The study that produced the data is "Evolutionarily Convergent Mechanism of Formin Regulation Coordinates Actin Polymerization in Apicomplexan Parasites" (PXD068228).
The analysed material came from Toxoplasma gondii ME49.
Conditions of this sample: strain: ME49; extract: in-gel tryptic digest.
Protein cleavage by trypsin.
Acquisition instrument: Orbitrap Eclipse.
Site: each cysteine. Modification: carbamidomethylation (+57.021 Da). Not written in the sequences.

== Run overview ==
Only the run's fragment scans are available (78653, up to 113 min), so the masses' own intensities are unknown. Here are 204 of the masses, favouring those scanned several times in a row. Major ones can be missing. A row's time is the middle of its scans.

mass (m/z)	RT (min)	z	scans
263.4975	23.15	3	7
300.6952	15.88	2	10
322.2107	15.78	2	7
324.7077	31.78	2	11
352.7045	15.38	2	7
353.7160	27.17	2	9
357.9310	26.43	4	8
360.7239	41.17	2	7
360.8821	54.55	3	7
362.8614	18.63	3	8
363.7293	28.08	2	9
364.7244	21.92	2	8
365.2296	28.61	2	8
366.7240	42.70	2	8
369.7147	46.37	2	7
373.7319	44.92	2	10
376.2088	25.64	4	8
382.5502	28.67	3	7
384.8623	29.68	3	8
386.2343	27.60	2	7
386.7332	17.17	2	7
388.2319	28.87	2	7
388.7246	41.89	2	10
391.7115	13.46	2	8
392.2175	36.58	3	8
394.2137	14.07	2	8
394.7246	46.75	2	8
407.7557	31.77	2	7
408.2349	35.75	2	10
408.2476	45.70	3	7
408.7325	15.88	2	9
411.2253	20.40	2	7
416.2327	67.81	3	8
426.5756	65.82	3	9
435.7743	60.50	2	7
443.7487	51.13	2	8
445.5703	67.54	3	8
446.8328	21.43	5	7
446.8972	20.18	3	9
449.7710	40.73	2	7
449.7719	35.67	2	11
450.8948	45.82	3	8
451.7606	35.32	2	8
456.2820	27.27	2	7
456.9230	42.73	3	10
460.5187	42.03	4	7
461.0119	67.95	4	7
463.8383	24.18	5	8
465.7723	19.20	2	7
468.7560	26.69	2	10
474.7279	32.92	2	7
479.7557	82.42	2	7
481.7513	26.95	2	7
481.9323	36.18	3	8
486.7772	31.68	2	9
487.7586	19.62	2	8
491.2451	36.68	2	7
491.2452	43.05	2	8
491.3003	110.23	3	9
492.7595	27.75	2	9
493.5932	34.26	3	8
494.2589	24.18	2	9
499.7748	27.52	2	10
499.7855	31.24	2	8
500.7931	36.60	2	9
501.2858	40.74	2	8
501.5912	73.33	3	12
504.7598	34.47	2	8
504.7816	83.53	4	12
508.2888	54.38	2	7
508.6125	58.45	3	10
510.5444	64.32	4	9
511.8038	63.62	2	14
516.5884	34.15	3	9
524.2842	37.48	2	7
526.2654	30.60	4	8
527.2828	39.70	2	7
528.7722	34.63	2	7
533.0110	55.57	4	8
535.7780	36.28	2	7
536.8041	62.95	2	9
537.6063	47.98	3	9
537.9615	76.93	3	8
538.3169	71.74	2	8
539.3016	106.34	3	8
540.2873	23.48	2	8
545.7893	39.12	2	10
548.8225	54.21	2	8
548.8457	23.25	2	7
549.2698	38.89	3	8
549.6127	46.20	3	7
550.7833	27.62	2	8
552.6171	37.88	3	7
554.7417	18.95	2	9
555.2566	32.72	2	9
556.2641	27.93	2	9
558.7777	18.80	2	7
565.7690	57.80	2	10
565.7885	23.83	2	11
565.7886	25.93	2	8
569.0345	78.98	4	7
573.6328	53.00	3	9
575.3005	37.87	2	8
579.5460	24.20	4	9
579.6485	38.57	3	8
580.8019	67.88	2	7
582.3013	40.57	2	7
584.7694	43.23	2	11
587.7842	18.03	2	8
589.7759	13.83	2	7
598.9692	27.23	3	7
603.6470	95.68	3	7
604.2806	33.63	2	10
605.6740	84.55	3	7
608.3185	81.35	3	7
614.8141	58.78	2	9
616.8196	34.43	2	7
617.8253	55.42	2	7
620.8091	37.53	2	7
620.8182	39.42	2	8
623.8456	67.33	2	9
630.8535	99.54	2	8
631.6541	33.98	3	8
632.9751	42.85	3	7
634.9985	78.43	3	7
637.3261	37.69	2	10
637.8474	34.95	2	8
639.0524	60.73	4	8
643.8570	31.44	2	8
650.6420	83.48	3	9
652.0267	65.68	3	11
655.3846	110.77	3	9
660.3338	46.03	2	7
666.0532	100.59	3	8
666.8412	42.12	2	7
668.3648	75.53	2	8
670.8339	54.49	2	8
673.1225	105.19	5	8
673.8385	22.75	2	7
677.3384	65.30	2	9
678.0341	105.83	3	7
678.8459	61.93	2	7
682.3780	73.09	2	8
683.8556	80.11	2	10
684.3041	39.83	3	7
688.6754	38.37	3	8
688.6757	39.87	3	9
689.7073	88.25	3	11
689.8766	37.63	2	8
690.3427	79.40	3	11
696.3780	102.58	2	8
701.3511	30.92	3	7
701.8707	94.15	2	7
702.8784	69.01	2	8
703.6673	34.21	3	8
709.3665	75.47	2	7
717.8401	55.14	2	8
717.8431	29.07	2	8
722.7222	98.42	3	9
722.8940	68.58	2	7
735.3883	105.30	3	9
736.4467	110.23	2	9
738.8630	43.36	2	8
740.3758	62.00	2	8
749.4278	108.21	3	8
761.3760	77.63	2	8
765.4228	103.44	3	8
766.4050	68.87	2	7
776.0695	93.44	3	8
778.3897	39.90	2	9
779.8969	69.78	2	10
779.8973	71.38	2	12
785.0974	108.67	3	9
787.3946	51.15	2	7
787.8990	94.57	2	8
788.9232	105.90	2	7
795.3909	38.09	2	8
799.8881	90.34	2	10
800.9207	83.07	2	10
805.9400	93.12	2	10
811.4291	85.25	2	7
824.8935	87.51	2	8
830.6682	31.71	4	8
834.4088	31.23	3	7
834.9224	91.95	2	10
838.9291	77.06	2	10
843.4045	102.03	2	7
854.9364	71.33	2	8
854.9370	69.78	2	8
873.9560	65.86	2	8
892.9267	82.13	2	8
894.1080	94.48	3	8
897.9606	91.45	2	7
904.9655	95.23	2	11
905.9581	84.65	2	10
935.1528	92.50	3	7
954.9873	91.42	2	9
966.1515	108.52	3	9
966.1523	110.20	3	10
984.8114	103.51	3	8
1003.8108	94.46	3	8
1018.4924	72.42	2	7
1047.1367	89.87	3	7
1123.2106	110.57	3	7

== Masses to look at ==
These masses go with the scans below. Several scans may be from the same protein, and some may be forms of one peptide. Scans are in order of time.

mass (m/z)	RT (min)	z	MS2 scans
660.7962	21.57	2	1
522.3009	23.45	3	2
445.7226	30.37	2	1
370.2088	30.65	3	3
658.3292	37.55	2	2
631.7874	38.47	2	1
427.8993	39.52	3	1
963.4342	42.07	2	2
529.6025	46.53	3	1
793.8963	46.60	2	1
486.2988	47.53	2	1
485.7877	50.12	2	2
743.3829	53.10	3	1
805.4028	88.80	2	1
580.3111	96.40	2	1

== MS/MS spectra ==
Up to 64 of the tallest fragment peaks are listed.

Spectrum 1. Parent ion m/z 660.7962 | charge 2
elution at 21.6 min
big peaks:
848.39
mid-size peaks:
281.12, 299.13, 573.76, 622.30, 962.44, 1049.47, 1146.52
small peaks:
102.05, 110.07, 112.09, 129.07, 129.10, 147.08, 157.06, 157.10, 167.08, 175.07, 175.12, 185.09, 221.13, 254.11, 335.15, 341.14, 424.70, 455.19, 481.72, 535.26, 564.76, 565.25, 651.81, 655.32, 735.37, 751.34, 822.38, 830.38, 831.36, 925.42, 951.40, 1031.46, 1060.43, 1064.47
Explained peaks:
175.12,y1 +R
335.15,y2 +C
535.26,y4 +SL
622.30,y5 +S
751.34,y6 +E
848.39,y7 +P
424.70,y7²⁺
962.44,y8 +N
481.72,y8²⁺
1049.47,y9 +S
1146.52,y10 +P
573.76,y10²⁺
175.07,b2 +SS
830.38,y7-H2O
1031.46,y9-H2O
564.76,y10-H2O²⁺
565.25,y10-NH3²⁺
157.06,b2-H2O
254.11,b3-H2O
341.14,b4-H2O
455.19,b5-H2O
147.08,a2
157.10,internal SP-CO
167.08,internal SP-H2O
185.09,internal SP
281.12,internal PSN-H2O
299.13,internal PSN
102.05,E immonium
112.09,R-NH3 immonium
Suggested sequence: SSPSNPESSLCR
Estimated confidence: 0.99
Alternative assignments: nothing close
Protein: Zinc finger (CCCH type) motif-containing protein (TGME49_202900, S8F973)

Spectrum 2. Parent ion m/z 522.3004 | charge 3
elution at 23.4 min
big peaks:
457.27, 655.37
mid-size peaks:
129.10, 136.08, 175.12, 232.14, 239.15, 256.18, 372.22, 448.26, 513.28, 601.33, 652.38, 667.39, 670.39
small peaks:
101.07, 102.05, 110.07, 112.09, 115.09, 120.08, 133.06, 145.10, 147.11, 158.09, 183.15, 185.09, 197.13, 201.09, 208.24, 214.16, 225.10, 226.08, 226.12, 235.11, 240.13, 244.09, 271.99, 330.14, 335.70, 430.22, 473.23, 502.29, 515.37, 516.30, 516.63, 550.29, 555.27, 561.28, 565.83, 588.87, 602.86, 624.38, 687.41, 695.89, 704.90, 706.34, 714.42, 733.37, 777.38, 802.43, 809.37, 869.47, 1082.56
Explained peaks:
175.12,y1 +R
232.14,y2 +G
670.39,y6
335.70,y6²⁺
457.27,y8²⁺ +SR
550.29,y10²⁺ +GE
655.37,y12²⁺ +PI
256.18,b2 +VR
652.38,b6
448.26,b8²⁺ +SR
602.86,b11²⁺ +PLV
667.39,b12²⁺ +E
695.89,b13²⁺ +G
158.09,y1-NH3
1082.56,y10-NH3
239.15,b2-NH3
120.08,b2-NH3²⁺
624.38,a6
516.30,p-H2O³⁺
516.63,p-NH3³⁺
102.05,E immonium
112.09,R-NH3 immonium
Suggested sequence: VRPIGESRPLVEGR
Estimated confidence: 0.99
Alternative assignments: nothing close
Protein: Zinc finger (CCCH type) motif-containing protein (TGME49_202900, S8F973)

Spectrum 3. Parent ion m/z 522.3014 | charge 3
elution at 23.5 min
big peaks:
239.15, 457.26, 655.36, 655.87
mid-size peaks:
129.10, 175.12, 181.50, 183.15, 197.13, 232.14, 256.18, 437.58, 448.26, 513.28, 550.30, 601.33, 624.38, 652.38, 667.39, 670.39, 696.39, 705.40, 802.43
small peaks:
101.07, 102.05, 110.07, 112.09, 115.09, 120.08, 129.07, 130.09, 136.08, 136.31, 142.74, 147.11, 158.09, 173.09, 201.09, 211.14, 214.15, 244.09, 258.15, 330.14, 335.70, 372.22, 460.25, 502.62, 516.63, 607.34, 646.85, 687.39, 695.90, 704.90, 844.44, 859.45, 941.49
Same precursor as scan 2 and at about the same time. The peaks in common include that scan's b13²⁺, y1, y2, y6, y6²⁺, y8²⁺, y10²⁺ and y12²⁺.
Explained peaks:
175.12,y1 +R
232.14,y2 +G
460.25,y4 +VE
670.39,y6 +PL
335.70,y6²⁺
457.26,y8²⁺ +SR
550.30,y10²⁺ +GE
655.36,y12²⁺ +PI
256.18,b2 +VR
652.38,b6
448.26,b8²⁺ +SR
667.39,b12²⁺
695.90,b13²⁺ +G
158.09,y1-NH3
646.85,y12-NH3²⁺
239.15,b2-NH3
120.08,b2-NH3²⁺
624.38,a6
516.63,p-NH3³⁺
183.15,internal PI-CO
211.14,internal PI
102.05,E immonium
112.09,R-NH3 immonium
655.87,y12²⁺ iso1
Suggested sequence: VRPIGESRPLVEGR
Estimated confidence: 0.99
Alternative assignments: nothing close
Protein: Zinc finger (CCCH type) motif-containing protein (TGME49_202900, S8F973)

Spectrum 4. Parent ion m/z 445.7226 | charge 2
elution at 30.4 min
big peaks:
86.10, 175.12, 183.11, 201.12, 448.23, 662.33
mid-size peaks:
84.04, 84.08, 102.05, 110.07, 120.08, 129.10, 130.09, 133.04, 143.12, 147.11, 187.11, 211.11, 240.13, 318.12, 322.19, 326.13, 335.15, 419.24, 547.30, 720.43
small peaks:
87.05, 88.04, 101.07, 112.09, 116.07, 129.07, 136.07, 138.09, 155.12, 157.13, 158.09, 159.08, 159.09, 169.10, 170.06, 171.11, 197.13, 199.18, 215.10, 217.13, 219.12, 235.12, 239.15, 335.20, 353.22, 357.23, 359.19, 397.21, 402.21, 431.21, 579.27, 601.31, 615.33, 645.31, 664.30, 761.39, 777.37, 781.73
Explained peaks:
175.12,y1 +R
335.15,y2 +C
448.23,y3 +L
547.30,y4 +V
662.33,y5 +D
761.39,y6 +V
158.09,y1-NH3
318.12,y2-NH3
431.21,y3-NH3
645.31,y5-NH3
211.11,b2-H2O
326.13,b3-H2O
102.05,a1
201.12,a2
187.11,internal VD-CO
215.10,internal VD
84.04,E-H2O immonium
86.10,L/I immonium
88.04,D immonium
112.09,R-NH3 immonium
133.04,C(cam) immonium
Suggested sequence: EVDVLCR
Estimated confidence: 0.99
Alternative assignments: nothing close
Protein: Zinc finger (CCCH type) motif-containing protein (TGME49_202900, S8F973)

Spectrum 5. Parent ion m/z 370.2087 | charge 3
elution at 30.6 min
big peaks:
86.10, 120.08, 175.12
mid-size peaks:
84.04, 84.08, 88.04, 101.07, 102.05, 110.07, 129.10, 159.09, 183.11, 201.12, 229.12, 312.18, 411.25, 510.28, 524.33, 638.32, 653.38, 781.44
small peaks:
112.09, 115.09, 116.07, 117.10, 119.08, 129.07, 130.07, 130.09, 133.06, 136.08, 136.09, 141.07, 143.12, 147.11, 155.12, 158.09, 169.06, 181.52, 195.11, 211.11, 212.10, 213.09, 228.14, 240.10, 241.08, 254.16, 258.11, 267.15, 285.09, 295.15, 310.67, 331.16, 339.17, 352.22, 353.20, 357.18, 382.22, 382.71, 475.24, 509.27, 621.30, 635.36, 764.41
Explained peaks:
175.12,y1 +R
312.18,y2 +H
411.25,y3 +V
524.33,y4 +I
653.38,y5 +E
781.44,y6 +Q
229.12,b2 +VE
158.09,y1-NH3
295.15,y2-NH3
635.36,y5-H2O
764.41,y6-NH3
382.22,y6-H2O²⁺
382.71,y6-NH3²⁺
211.11,b2-H2O
201.12,a2
228.14,internal VQ
240.10,internal QE-H2O
258.11,internal QE
339.17,internal EVQ-H2O
357.18,internal EVQ
84.04,E-H2O immonium
86.10,L/I immonium
101.07,Q immonium
102.05,E immonium
110.07,H immonium
112.09,R-NH3 immonium
Suggested sequence: VEVQEIVHR
Estimated confidence: 0.99
Alternative assignments: nothing close
Protein: Alveolin domain containing intermediate filament IMC13 (ALV8, A0A125YG72)

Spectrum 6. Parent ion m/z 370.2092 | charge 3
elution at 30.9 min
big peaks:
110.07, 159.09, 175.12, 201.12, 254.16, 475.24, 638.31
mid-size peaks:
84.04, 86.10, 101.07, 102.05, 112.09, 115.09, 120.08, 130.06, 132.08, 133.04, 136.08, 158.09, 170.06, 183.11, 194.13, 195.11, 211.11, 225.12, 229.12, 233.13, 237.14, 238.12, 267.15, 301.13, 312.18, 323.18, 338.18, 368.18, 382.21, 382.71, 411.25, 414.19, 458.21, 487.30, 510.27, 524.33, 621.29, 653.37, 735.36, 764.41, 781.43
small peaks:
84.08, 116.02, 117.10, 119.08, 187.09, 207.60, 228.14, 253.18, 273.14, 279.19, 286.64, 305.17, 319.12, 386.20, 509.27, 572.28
The same precursor as scan 5 and at about the same time. The peaks in common include scan 5's b2, y1, y2, y3, y4, y5 and y6.
Explained peaks:
175.12,y1 +R
312.18,y2 +H
411.25,y3 +V
524.33,y4 +I
653.37,y5 +E
781.43,y6 +Q
229.12,b2 +VE
158.09,y1-NH3
764.41,y6-NH3
382.21,y6-H2O²⁺
382.71,y6-NH3²⁺
211.11,b2-H2O
201.12,a2
84.04,E-H2O immonium
86.10,L/I immonium
101.07,Q immonium
102.05,E immonium
110.07,H immonium
112.09,R-NH3 immonium
Suggested sequence: VEVQEIVHR
Estimated confidence: 0.99
Alternative assignments: nothing close
Protein: Alveolin domain containing intermediate filament IMC13 (ALV8, A0A125YG72)

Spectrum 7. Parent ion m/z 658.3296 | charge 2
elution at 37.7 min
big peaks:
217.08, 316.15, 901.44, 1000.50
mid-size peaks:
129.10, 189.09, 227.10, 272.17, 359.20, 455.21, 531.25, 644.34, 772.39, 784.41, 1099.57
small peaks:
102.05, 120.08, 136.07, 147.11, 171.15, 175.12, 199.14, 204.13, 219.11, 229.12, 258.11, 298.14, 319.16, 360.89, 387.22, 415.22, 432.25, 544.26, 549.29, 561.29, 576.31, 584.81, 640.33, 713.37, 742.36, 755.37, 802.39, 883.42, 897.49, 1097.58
Explained peaks:
175.12,y1 +R
272.17,y2 +P
359.20,y3 +S
531.25,y5 +GD
644.34,y6 +L
772.39,y7 +Q
901.44,y8 +E
1000.50,y9 +V
1099.57,y10 +V
217.08,b2 +SE
316.15,b3 +V
415.22,b4 +V
544.26,b5 +E
755.37,y7-NH3
883.42,y8-H2O
298.14,b3-H2O
189.09,a2
387.22,a4
171.15,internal VV-CO
199.14,internal VV
229.12,internal EV
258.11,internal EQ
102.05,E immonium
Suggested sequence: SEVVEQLGDSPR
Estimated confidence: 0.99
Alternative assignments: nothing close
Protein: Zinc finger (CCCH type) motif-containing protein (TGME49_202900, S8F973)
Further peaks fit a co-eluting peptide: FAAEIAHNISSR [z=2] - b2 219.11, y5 576.31, y6 713.37, y7 784.41, y8 897.49

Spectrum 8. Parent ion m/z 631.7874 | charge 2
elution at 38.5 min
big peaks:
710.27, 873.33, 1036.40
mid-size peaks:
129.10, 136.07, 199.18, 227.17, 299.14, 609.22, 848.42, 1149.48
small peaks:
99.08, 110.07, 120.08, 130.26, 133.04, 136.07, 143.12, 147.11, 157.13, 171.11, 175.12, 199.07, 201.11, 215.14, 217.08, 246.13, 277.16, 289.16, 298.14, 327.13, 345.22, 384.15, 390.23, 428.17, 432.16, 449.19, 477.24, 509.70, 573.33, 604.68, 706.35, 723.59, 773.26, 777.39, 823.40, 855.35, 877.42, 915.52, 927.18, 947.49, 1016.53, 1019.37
Explained peaks:
175.12,y1 +R
289.16,y2 +N
449.19,y3 +C
609.22,y4 +C
710.27,y5 +T
873.33,y6 +Y
1036.40,y7 +Y
1149.48,y8 +L
227.17,b2 +LL
390.23,b3 +Y
432.16,y3-NH3
428.17,y6-H2O²⁺
1019.37,y7-NH3
199.18,a2
277.16,internal LY
299.14,internal YY-CO
327.13,internal YY
133.04,C(cam) immonium
136.07,Y immonium
Suggested sequence: LLYYTCCNR
Estimated confidence: 0.99
Alternative assignments: nothing close
Protein: Zinc finger (CCCH type) motif-containing protein (TGME49_202900, S8F973)

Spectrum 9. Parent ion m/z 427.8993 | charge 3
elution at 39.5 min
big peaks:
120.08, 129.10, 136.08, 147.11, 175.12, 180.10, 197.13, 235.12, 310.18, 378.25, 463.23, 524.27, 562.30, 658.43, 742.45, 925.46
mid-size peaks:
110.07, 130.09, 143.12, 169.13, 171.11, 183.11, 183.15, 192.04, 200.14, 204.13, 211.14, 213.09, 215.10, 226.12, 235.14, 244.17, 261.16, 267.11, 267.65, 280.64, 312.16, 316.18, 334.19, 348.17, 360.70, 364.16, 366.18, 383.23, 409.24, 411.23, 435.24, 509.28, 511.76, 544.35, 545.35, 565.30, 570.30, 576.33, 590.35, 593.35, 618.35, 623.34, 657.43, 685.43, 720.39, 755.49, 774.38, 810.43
Explained peaks:
147.11,y1 +K
310.18,y2 +Y
409.24,y3 +V
524.27,y4 +D
623.34,y5 +V
720.39,y6 +P
360.70,y6²⁺
197.13,b2 +VP
334.19,b3 +H
463.23,b4 +E
562.30,b5 +V
129.10,y1-H2O
130.09,y1-NH3
316.18,b3-H2O
169.13,a2
435.24,a4
312.16,internal PVD
348.17,internal HEV-H2O
364.16,internal PHE
366.18,internal HEV
411.23,internal VPVD
110.07,H immonium
136.08,Y immonium
Suggested sequence: VPHEVPVDVYK
Estimated confidence: 0.99
Alternative assignments: nothing close
Protein: Alveolin domain containing intermediate filament IMC13 (ALV8, A0A125YG72)

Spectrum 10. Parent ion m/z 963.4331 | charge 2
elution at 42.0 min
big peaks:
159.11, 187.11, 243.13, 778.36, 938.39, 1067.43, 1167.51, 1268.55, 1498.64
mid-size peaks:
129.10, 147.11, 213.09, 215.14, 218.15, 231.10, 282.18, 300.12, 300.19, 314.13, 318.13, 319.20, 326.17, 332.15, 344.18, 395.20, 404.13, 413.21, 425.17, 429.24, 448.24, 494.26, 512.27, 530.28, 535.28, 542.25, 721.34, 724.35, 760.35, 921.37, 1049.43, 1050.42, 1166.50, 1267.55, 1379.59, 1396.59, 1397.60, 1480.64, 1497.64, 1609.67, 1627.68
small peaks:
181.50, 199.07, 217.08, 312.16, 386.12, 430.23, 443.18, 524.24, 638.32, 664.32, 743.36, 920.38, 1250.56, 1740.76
Explained peaks:
147.11,y1 +K
218.15,y2 +A
319.20,y3 +T
448.24,y4 +E
535.28,y5 +S
664.32,y6 +E
721.34,y7 +G
778.36,y8 +G
938.39,y9 +C
1067.43,y10 +E
1166.50,y11 +V
1267.55,y12 +T
1396.59,y13 +E
1497.64,y14 +T
187.11,b2 +SV
300.19,b3 +L
429.24,b4 +E
530.28,b5 +T
129.10,y1-H2O
430.23,y4-H2O
760.35,y8-H2O
920.38,y9-H2O
921.37,y9-NH3
1049.43,y10-H2O
1609.67,y15-NH3
282.18,b3-H2O
512.27,b5-H2O
159.11,a2
199.07,internal ES-H2O
213.09,internal ET-H2O
215.14,internal LE-CO
217.08,internal ES
231.10,internal ET
243.13,internal LE
300.12,internal SET-H2O
314.13,internal TET-H2O
318.13,internal SET
326.17,internal LET-H2O
332.15,internal TET
344.18,internal LET
404.13,internal ECGG
1050.42,y10-H2O iso1
1167.51,y11 iso1
Suggested sequence: SVLETETVECGGESETAK
Estimated confidence: 0.99
Alternative assignments: nothing close
Protein: Zinc finger (CCCH type) motif-containing protein (TGME49_202900, S8F973)

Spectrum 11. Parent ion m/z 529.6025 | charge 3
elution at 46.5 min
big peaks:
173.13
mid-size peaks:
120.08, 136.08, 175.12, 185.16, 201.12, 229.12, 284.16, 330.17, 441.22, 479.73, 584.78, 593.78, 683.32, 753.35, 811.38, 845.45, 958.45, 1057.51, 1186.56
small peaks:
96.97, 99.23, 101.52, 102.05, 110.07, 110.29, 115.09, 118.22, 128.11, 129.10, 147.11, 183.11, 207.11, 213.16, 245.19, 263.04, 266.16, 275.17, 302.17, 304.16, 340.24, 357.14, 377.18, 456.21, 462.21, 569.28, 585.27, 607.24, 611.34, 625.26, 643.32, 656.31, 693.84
Explained peaks:
175.12,y1 +R
304.16,y2 +E
441.22,y3 +H
569.28,y4 +Q
683.32,y5 +N
811.38,y6 +Q
958.45,y7 +F
479.73,y7²⁺
1057.51,y8 +V
1186.56,y9 +E
593.78,y9²⁺
643.32,y10²⁺ +V
693.84,y11²⁺ +T
201.12,b2 +SL
302.17,b3 +T
584.78,y9-H2O²⁺
585.27,y9-NH3²⁺
183.11,b2-H2O
284.16,b3-H2O
611.34,b6-H2O
173.13,a2
229.12,internal VE
330.17,internal TVE
102.05,E immonium
110.07,H immonium
120.08,F immonium
Suggested sequence: SLTVEVFQNQHER
Estimated confidence: 0.99
Alternative assignments: nothing close
Protein: Zinc finger (CCCH type) motif-containing protein (TGME49_202900, S8F973)

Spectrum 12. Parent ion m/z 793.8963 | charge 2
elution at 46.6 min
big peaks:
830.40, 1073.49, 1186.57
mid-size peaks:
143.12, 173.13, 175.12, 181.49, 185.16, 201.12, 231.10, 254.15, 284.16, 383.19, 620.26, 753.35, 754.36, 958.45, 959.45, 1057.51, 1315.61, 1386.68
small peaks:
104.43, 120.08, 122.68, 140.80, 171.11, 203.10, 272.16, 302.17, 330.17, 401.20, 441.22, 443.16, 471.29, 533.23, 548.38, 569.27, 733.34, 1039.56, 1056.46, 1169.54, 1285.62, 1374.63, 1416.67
Same neutral mass as scan 11, in a different charge state and at about the same time. Shared peaks include that scan's b2, b3, y1, y3, y7, y8 and y9.
Explained peaks:
175.12,y1 +R
441.22,y3 +HE
958.45,y7
1057.51,y8 +V
1186.57,y9 +E
1285.62,y10 +V
1386.68,y11 +T
201.12,b2 +SL
302.17,b3 +T
1169.54,y9-NH3
284.16,b3-H2O
173.13,a2
330.17,internal TVE
120.08,F immonium
959.45,y7 iso1
Suggested sequence: SLTVEVFQNQHER
Estimated confidence: 0.90
Alternative assignments: nothing close
Protein: Zinc finger (CCCH type) motif-containing protein (TGME49_202900, S8F973)

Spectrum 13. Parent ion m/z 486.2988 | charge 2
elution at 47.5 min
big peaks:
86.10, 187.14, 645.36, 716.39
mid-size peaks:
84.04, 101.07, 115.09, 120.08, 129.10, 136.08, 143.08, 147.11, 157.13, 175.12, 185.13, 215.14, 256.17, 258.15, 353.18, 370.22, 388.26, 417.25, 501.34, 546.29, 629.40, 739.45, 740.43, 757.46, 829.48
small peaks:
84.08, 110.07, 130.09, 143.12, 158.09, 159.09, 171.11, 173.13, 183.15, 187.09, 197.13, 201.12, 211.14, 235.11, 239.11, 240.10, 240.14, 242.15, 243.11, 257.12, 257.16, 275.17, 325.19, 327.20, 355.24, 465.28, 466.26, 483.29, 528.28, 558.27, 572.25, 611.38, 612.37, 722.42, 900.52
Explained peaks:
147.11,y1 +K
275.17,y2 +Q
388.26,y3 +L
501.34,y4 +L
629.40,y5 +Q
757.46,y6 +Q
215.14,b2 +TL
129.10,y1-H2O
130.09,y1-NH3
257.16,y2-H2O
258.15,y2-NH3
612.37,y5-NH3
740.43,y6-NH3
197.13,b2-H2O
325.19,b3-H2O
187.14,a2
355.24,internal QLL
483.29,internal LQQL
84.04,Q-NH3 immonium
84.08,K-NH3 immonium
86.10,L/I immonium
101.07,Q immonium
Suggested sequence: TLQQLLQK
Estimated confidence: 0.99
Alternative assignments: nothing close
Protein: Zinc finger (CCCH type) motif-containing protein (TGME49_202900, S8F973)
Further peaks fit a co-eluting peptide: AALAVELER [z=2] - b2 143.08, y1 175.12, b3 256.17, b4 327.20, y3 417.25, y4 546.29, y5 645.36, y6 716.39, y7 829.48, y8 900.52

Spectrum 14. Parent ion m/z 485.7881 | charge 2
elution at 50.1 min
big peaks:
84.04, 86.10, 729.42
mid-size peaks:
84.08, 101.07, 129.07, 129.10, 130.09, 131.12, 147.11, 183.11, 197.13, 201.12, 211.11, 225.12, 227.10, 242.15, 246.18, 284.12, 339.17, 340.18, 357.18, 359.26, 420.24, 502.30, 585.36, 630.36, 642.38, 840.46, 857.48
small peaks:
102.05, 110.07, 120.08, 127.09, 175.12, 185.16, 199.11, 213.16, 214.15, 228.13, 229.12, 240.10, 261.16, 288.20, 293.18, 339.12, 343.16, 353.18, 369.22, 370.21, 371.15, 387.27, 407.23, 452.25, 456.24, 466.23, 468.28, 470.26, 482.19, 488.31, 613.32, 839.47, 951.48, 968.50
Explained peaks:
175.12,y1 +R
288.20,y2 +I
387.27,y3 +V
502.30,y4 +D
630.36,y5 +Q
729.42,y6 +V
857.48,y7 +Q
242.15,b2 +IQ
613.32,y5-NH3
839.47,y7-H2O
840.46,y7-NH3
420.24,y7-H2O²⁺
225.12,b2-NH3
452.25,b4-NH3
214.15,a2
343.16,internal VQD
456.24,internal QDVI
84.04,Q-NH3 immonium
86.10,L/I immonium
101.07,Q immonium
Suggested sequence: IQVQDVIR
Estimated confidence: 0.99
Alternative assignments: nothing close
Protein: Alveolin domain containing intermediate filament IMC13 (ALV8, A0A125YG72)

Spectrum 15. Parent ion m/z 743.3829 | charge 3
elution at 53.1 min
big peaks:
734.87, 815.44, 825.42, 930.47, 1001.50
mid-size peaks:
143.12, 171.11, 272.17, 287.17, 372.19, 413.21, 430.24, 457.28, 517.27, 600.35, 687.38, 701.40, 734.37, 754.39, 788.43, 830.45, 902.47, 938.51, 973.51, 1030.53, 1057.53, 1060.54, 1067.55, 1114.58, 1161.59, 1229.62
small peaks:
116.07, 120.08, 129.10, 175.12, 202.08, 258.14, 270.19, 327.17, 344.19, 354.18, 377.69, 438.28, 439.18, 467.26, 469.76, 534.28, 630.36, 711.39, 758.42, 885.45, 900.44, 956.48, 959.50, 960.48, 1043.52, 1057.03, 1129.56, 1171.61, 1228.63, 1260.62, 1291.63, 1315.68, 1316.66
Explained peaks:
116.07,y1 +P
272.17,y2 +R
600.35,y5 +SQL
701.40,y6 +T
788.43,y7 +S
902.47,y8 +N
973.51,y9 +A
1060.54,y10 +S
1161.59,y11 +T
270.19,b2 +RL
438.28,b4 +PA
754.39,b7 +SND
377.69,b7²⁺
825.42,b8 +A
413.21,b8²⁺
938.51,b9 +L
469.76,b9²⁺
1067.55,b10 +E
534.28,b10²⁺
1057.03,b20²⁺
885.45,y8-NH3
956.48,y9-NH3
1043.52,y10-NH3
175.12,b3-H2O²⁺
1057.53,b20²⁺ iso1
Suggested sequence: RLPASNDALETSANSTSQLRP
Estimated confidence: 0.99
Alternative assignments: nothing close
Protein: Zinc finger (CCCH type) motif-containing protein (TGME49_202900, S8F973)
Further peaks fit a co-eluting peptide: QPTEAEPNPSLFR [z=2] - b3 327.17, y7 830.45, y8 959.50, y9 1030.53, y11 1260.62

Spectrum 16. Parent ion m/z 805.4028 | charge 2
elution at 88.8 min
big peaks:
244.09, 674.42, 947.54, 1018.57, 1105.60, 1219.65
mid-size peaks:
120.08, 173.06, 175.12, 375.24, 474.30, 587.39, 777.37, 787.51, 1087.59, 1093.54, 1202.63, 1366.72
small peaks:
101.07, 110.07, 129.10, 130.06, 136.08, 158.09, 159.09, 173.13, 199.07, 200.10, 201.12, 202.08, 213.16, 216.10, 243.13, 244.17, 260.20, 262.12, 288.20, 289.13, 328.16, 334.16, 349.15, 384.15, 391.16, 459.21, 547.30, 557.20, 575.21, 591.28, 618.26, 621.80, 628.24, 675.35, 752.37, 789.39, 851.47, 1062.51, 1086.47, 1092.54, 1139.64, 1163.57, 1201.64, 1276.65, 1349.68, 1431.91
Explained peaks:
175.12,y1 +R
288.20,y2 +L
375.24,y3 +S
474.30,y4 +V
587.39,y5 +L
674.42,y6 +S
787.51,y7 +L
947.54,y8 +C
1018.57,y9 +A
1105.60,y10 +S
1219.65,y11 +N
1366.72,y12 +F
173.06,b2 +DG
244.09,b3 +A
391.16,b4 +F
158.09,y1-NH3
1087.59,y10-H2O
1201.64,y11-H2O
1202.63,y11-NH3
675.35,y12-NH3²⁺
575.21,b6-NH3
216.10,a3
173.13,internal LS-CO
201.12,internal LS
202.08,internal NS
213.16,internal LV
262.12,internal FN
349.15,internal FNS
120.08,F immonium
Suggested sequence: DGAFNSACLSLVSLR
Estimated confidence: 0.99
Alternative assignments: nothing close
Protein: Zinc finger (CCCH type) motif-containing protein (TGME49_202900, S8F973)

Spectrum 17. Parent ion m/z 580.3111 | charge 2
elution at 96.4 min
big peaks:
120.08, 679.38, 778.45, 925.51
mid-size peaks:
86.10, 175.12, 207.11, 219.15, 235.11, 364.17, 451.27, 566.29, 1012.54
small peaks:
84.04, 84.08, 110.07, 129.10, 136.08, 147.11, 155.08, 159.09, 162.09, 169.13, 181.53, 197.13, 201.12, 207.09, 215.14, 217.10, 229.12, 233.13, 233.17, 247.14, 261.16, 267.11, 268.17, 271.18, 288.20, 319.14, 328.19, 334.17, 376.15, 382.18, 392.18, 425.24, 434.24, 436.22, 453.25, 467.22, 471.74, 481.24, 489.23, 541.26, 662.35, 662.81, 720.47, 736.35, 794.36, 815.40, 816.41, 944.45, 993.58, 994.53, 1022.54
Explained peaks:
175.12,y1 +R
288.20,y2 +L
451.27,y3 +Y
566.29,y4 +D
679.38,y5 +L
778.45,y6 +V
925.51,y7 +F
1012.54,y8 +S
235.11,b2 +FS
382.18,b3 +F
481.24,b4 +V
271.18,y2-NH3
434.24,y3-NH3
662.35,y5-NH3
994.53,y8-H2O
217.10,b2-H2O
364.17,b3-H2O
207.11,a2
453.25,a4
201.12,internal LD-CO
219.15,internal FV-CO
229.12,internal LD
247.14,internal FV
328.19,internal VLD
334.17,internal SFV
392.18,internal LDY
86.10,L/I immonium
120.08,F immonium
136.08,Y immonium
Suggested sequence: FSFVLDYLR
Estimated confidence: 0.99
Alternative assignments: nothing close
Protein: Zinc finger (CCCH type) motif-containing protein (TGME49_202900, S8F973)

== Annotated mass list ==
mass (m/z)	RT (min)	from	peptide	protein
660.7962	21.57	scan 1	SSPSNPESSLCR	Zinc finger (CCCH type) motif-containing protein (S8F973)
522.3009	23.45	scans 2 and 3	VRPIGESRPLVEGR	Zinc finger (CCCH type) motif-containing protein (S8F973)
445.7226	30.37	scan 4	EVDVLCR	Zinc finger (CCCH type) motif-containing protein (S8F973)
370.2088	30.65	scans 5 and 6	VEVQEIVHR	ALV8
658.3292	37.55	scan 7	SEVVEQLGDSPR	Zinc finger (CCCH type) motif-containing protein (S8F973)
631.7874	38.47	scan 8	LLYYTCCNR	Zinc finger (CCCH type) motif-containing protein (S8F973)
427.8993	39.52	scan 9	VPHEVPVDVYK	ALV8
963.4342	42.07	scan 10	SVLETETVECGGESETAK	Zinc finger (CCCH type) motif-containing protein (S8F973)
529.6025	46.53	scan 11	SLTVEVFQNQHER	Zinc finger (CCCH type) motif-containing protein (S8F973)
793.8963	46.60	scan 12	SLTVEVFQNQHER	Zinc finger (CCCH type) motif-containing protein (S8F973)
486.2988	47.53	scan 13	TLQQLLQK	Zinc finger (CCCH type) motif-containing protein (S8F973)
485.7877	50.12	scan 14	IQVQDVIR	ALV8
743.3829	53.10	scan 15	RLPASNDALETSANSTSQLRP	Zinc finger (CCCH type) motif-containing protein (S8F973)
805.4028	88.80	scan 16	DGAFNSACLSLVSLR	Zinc finger (CCCH type) motif-containing protein (S8F973)
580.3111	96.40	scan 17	FSFVLDYLR	Zinc finger (CCCH type) motif-containing protein (S8F973)

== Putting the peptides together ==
- Scans 1, 2, 3, 4, 7, 8, 10, 11, 12, 13, 15, 16 and 17: 11 peptides of Zinc finger (CCCH type) motif-containing protein (TGME49_202900, S8F973). These scans cover residues 121-128, 195-203, 254-268, 385-393, 451-468, 551-562, 856-867, 1044-1050, 1100-1112, 1259-1272 and 1278-1298 of its 1298 residues.
- Scans 5, 6, 9 and 14: 3 peptides of Alveolin domain containing intermediate filament IMC13 (ALV8, A0A125YG72). These scans cover residues 56-63, 104-112 and 280-290 of its 398 residues.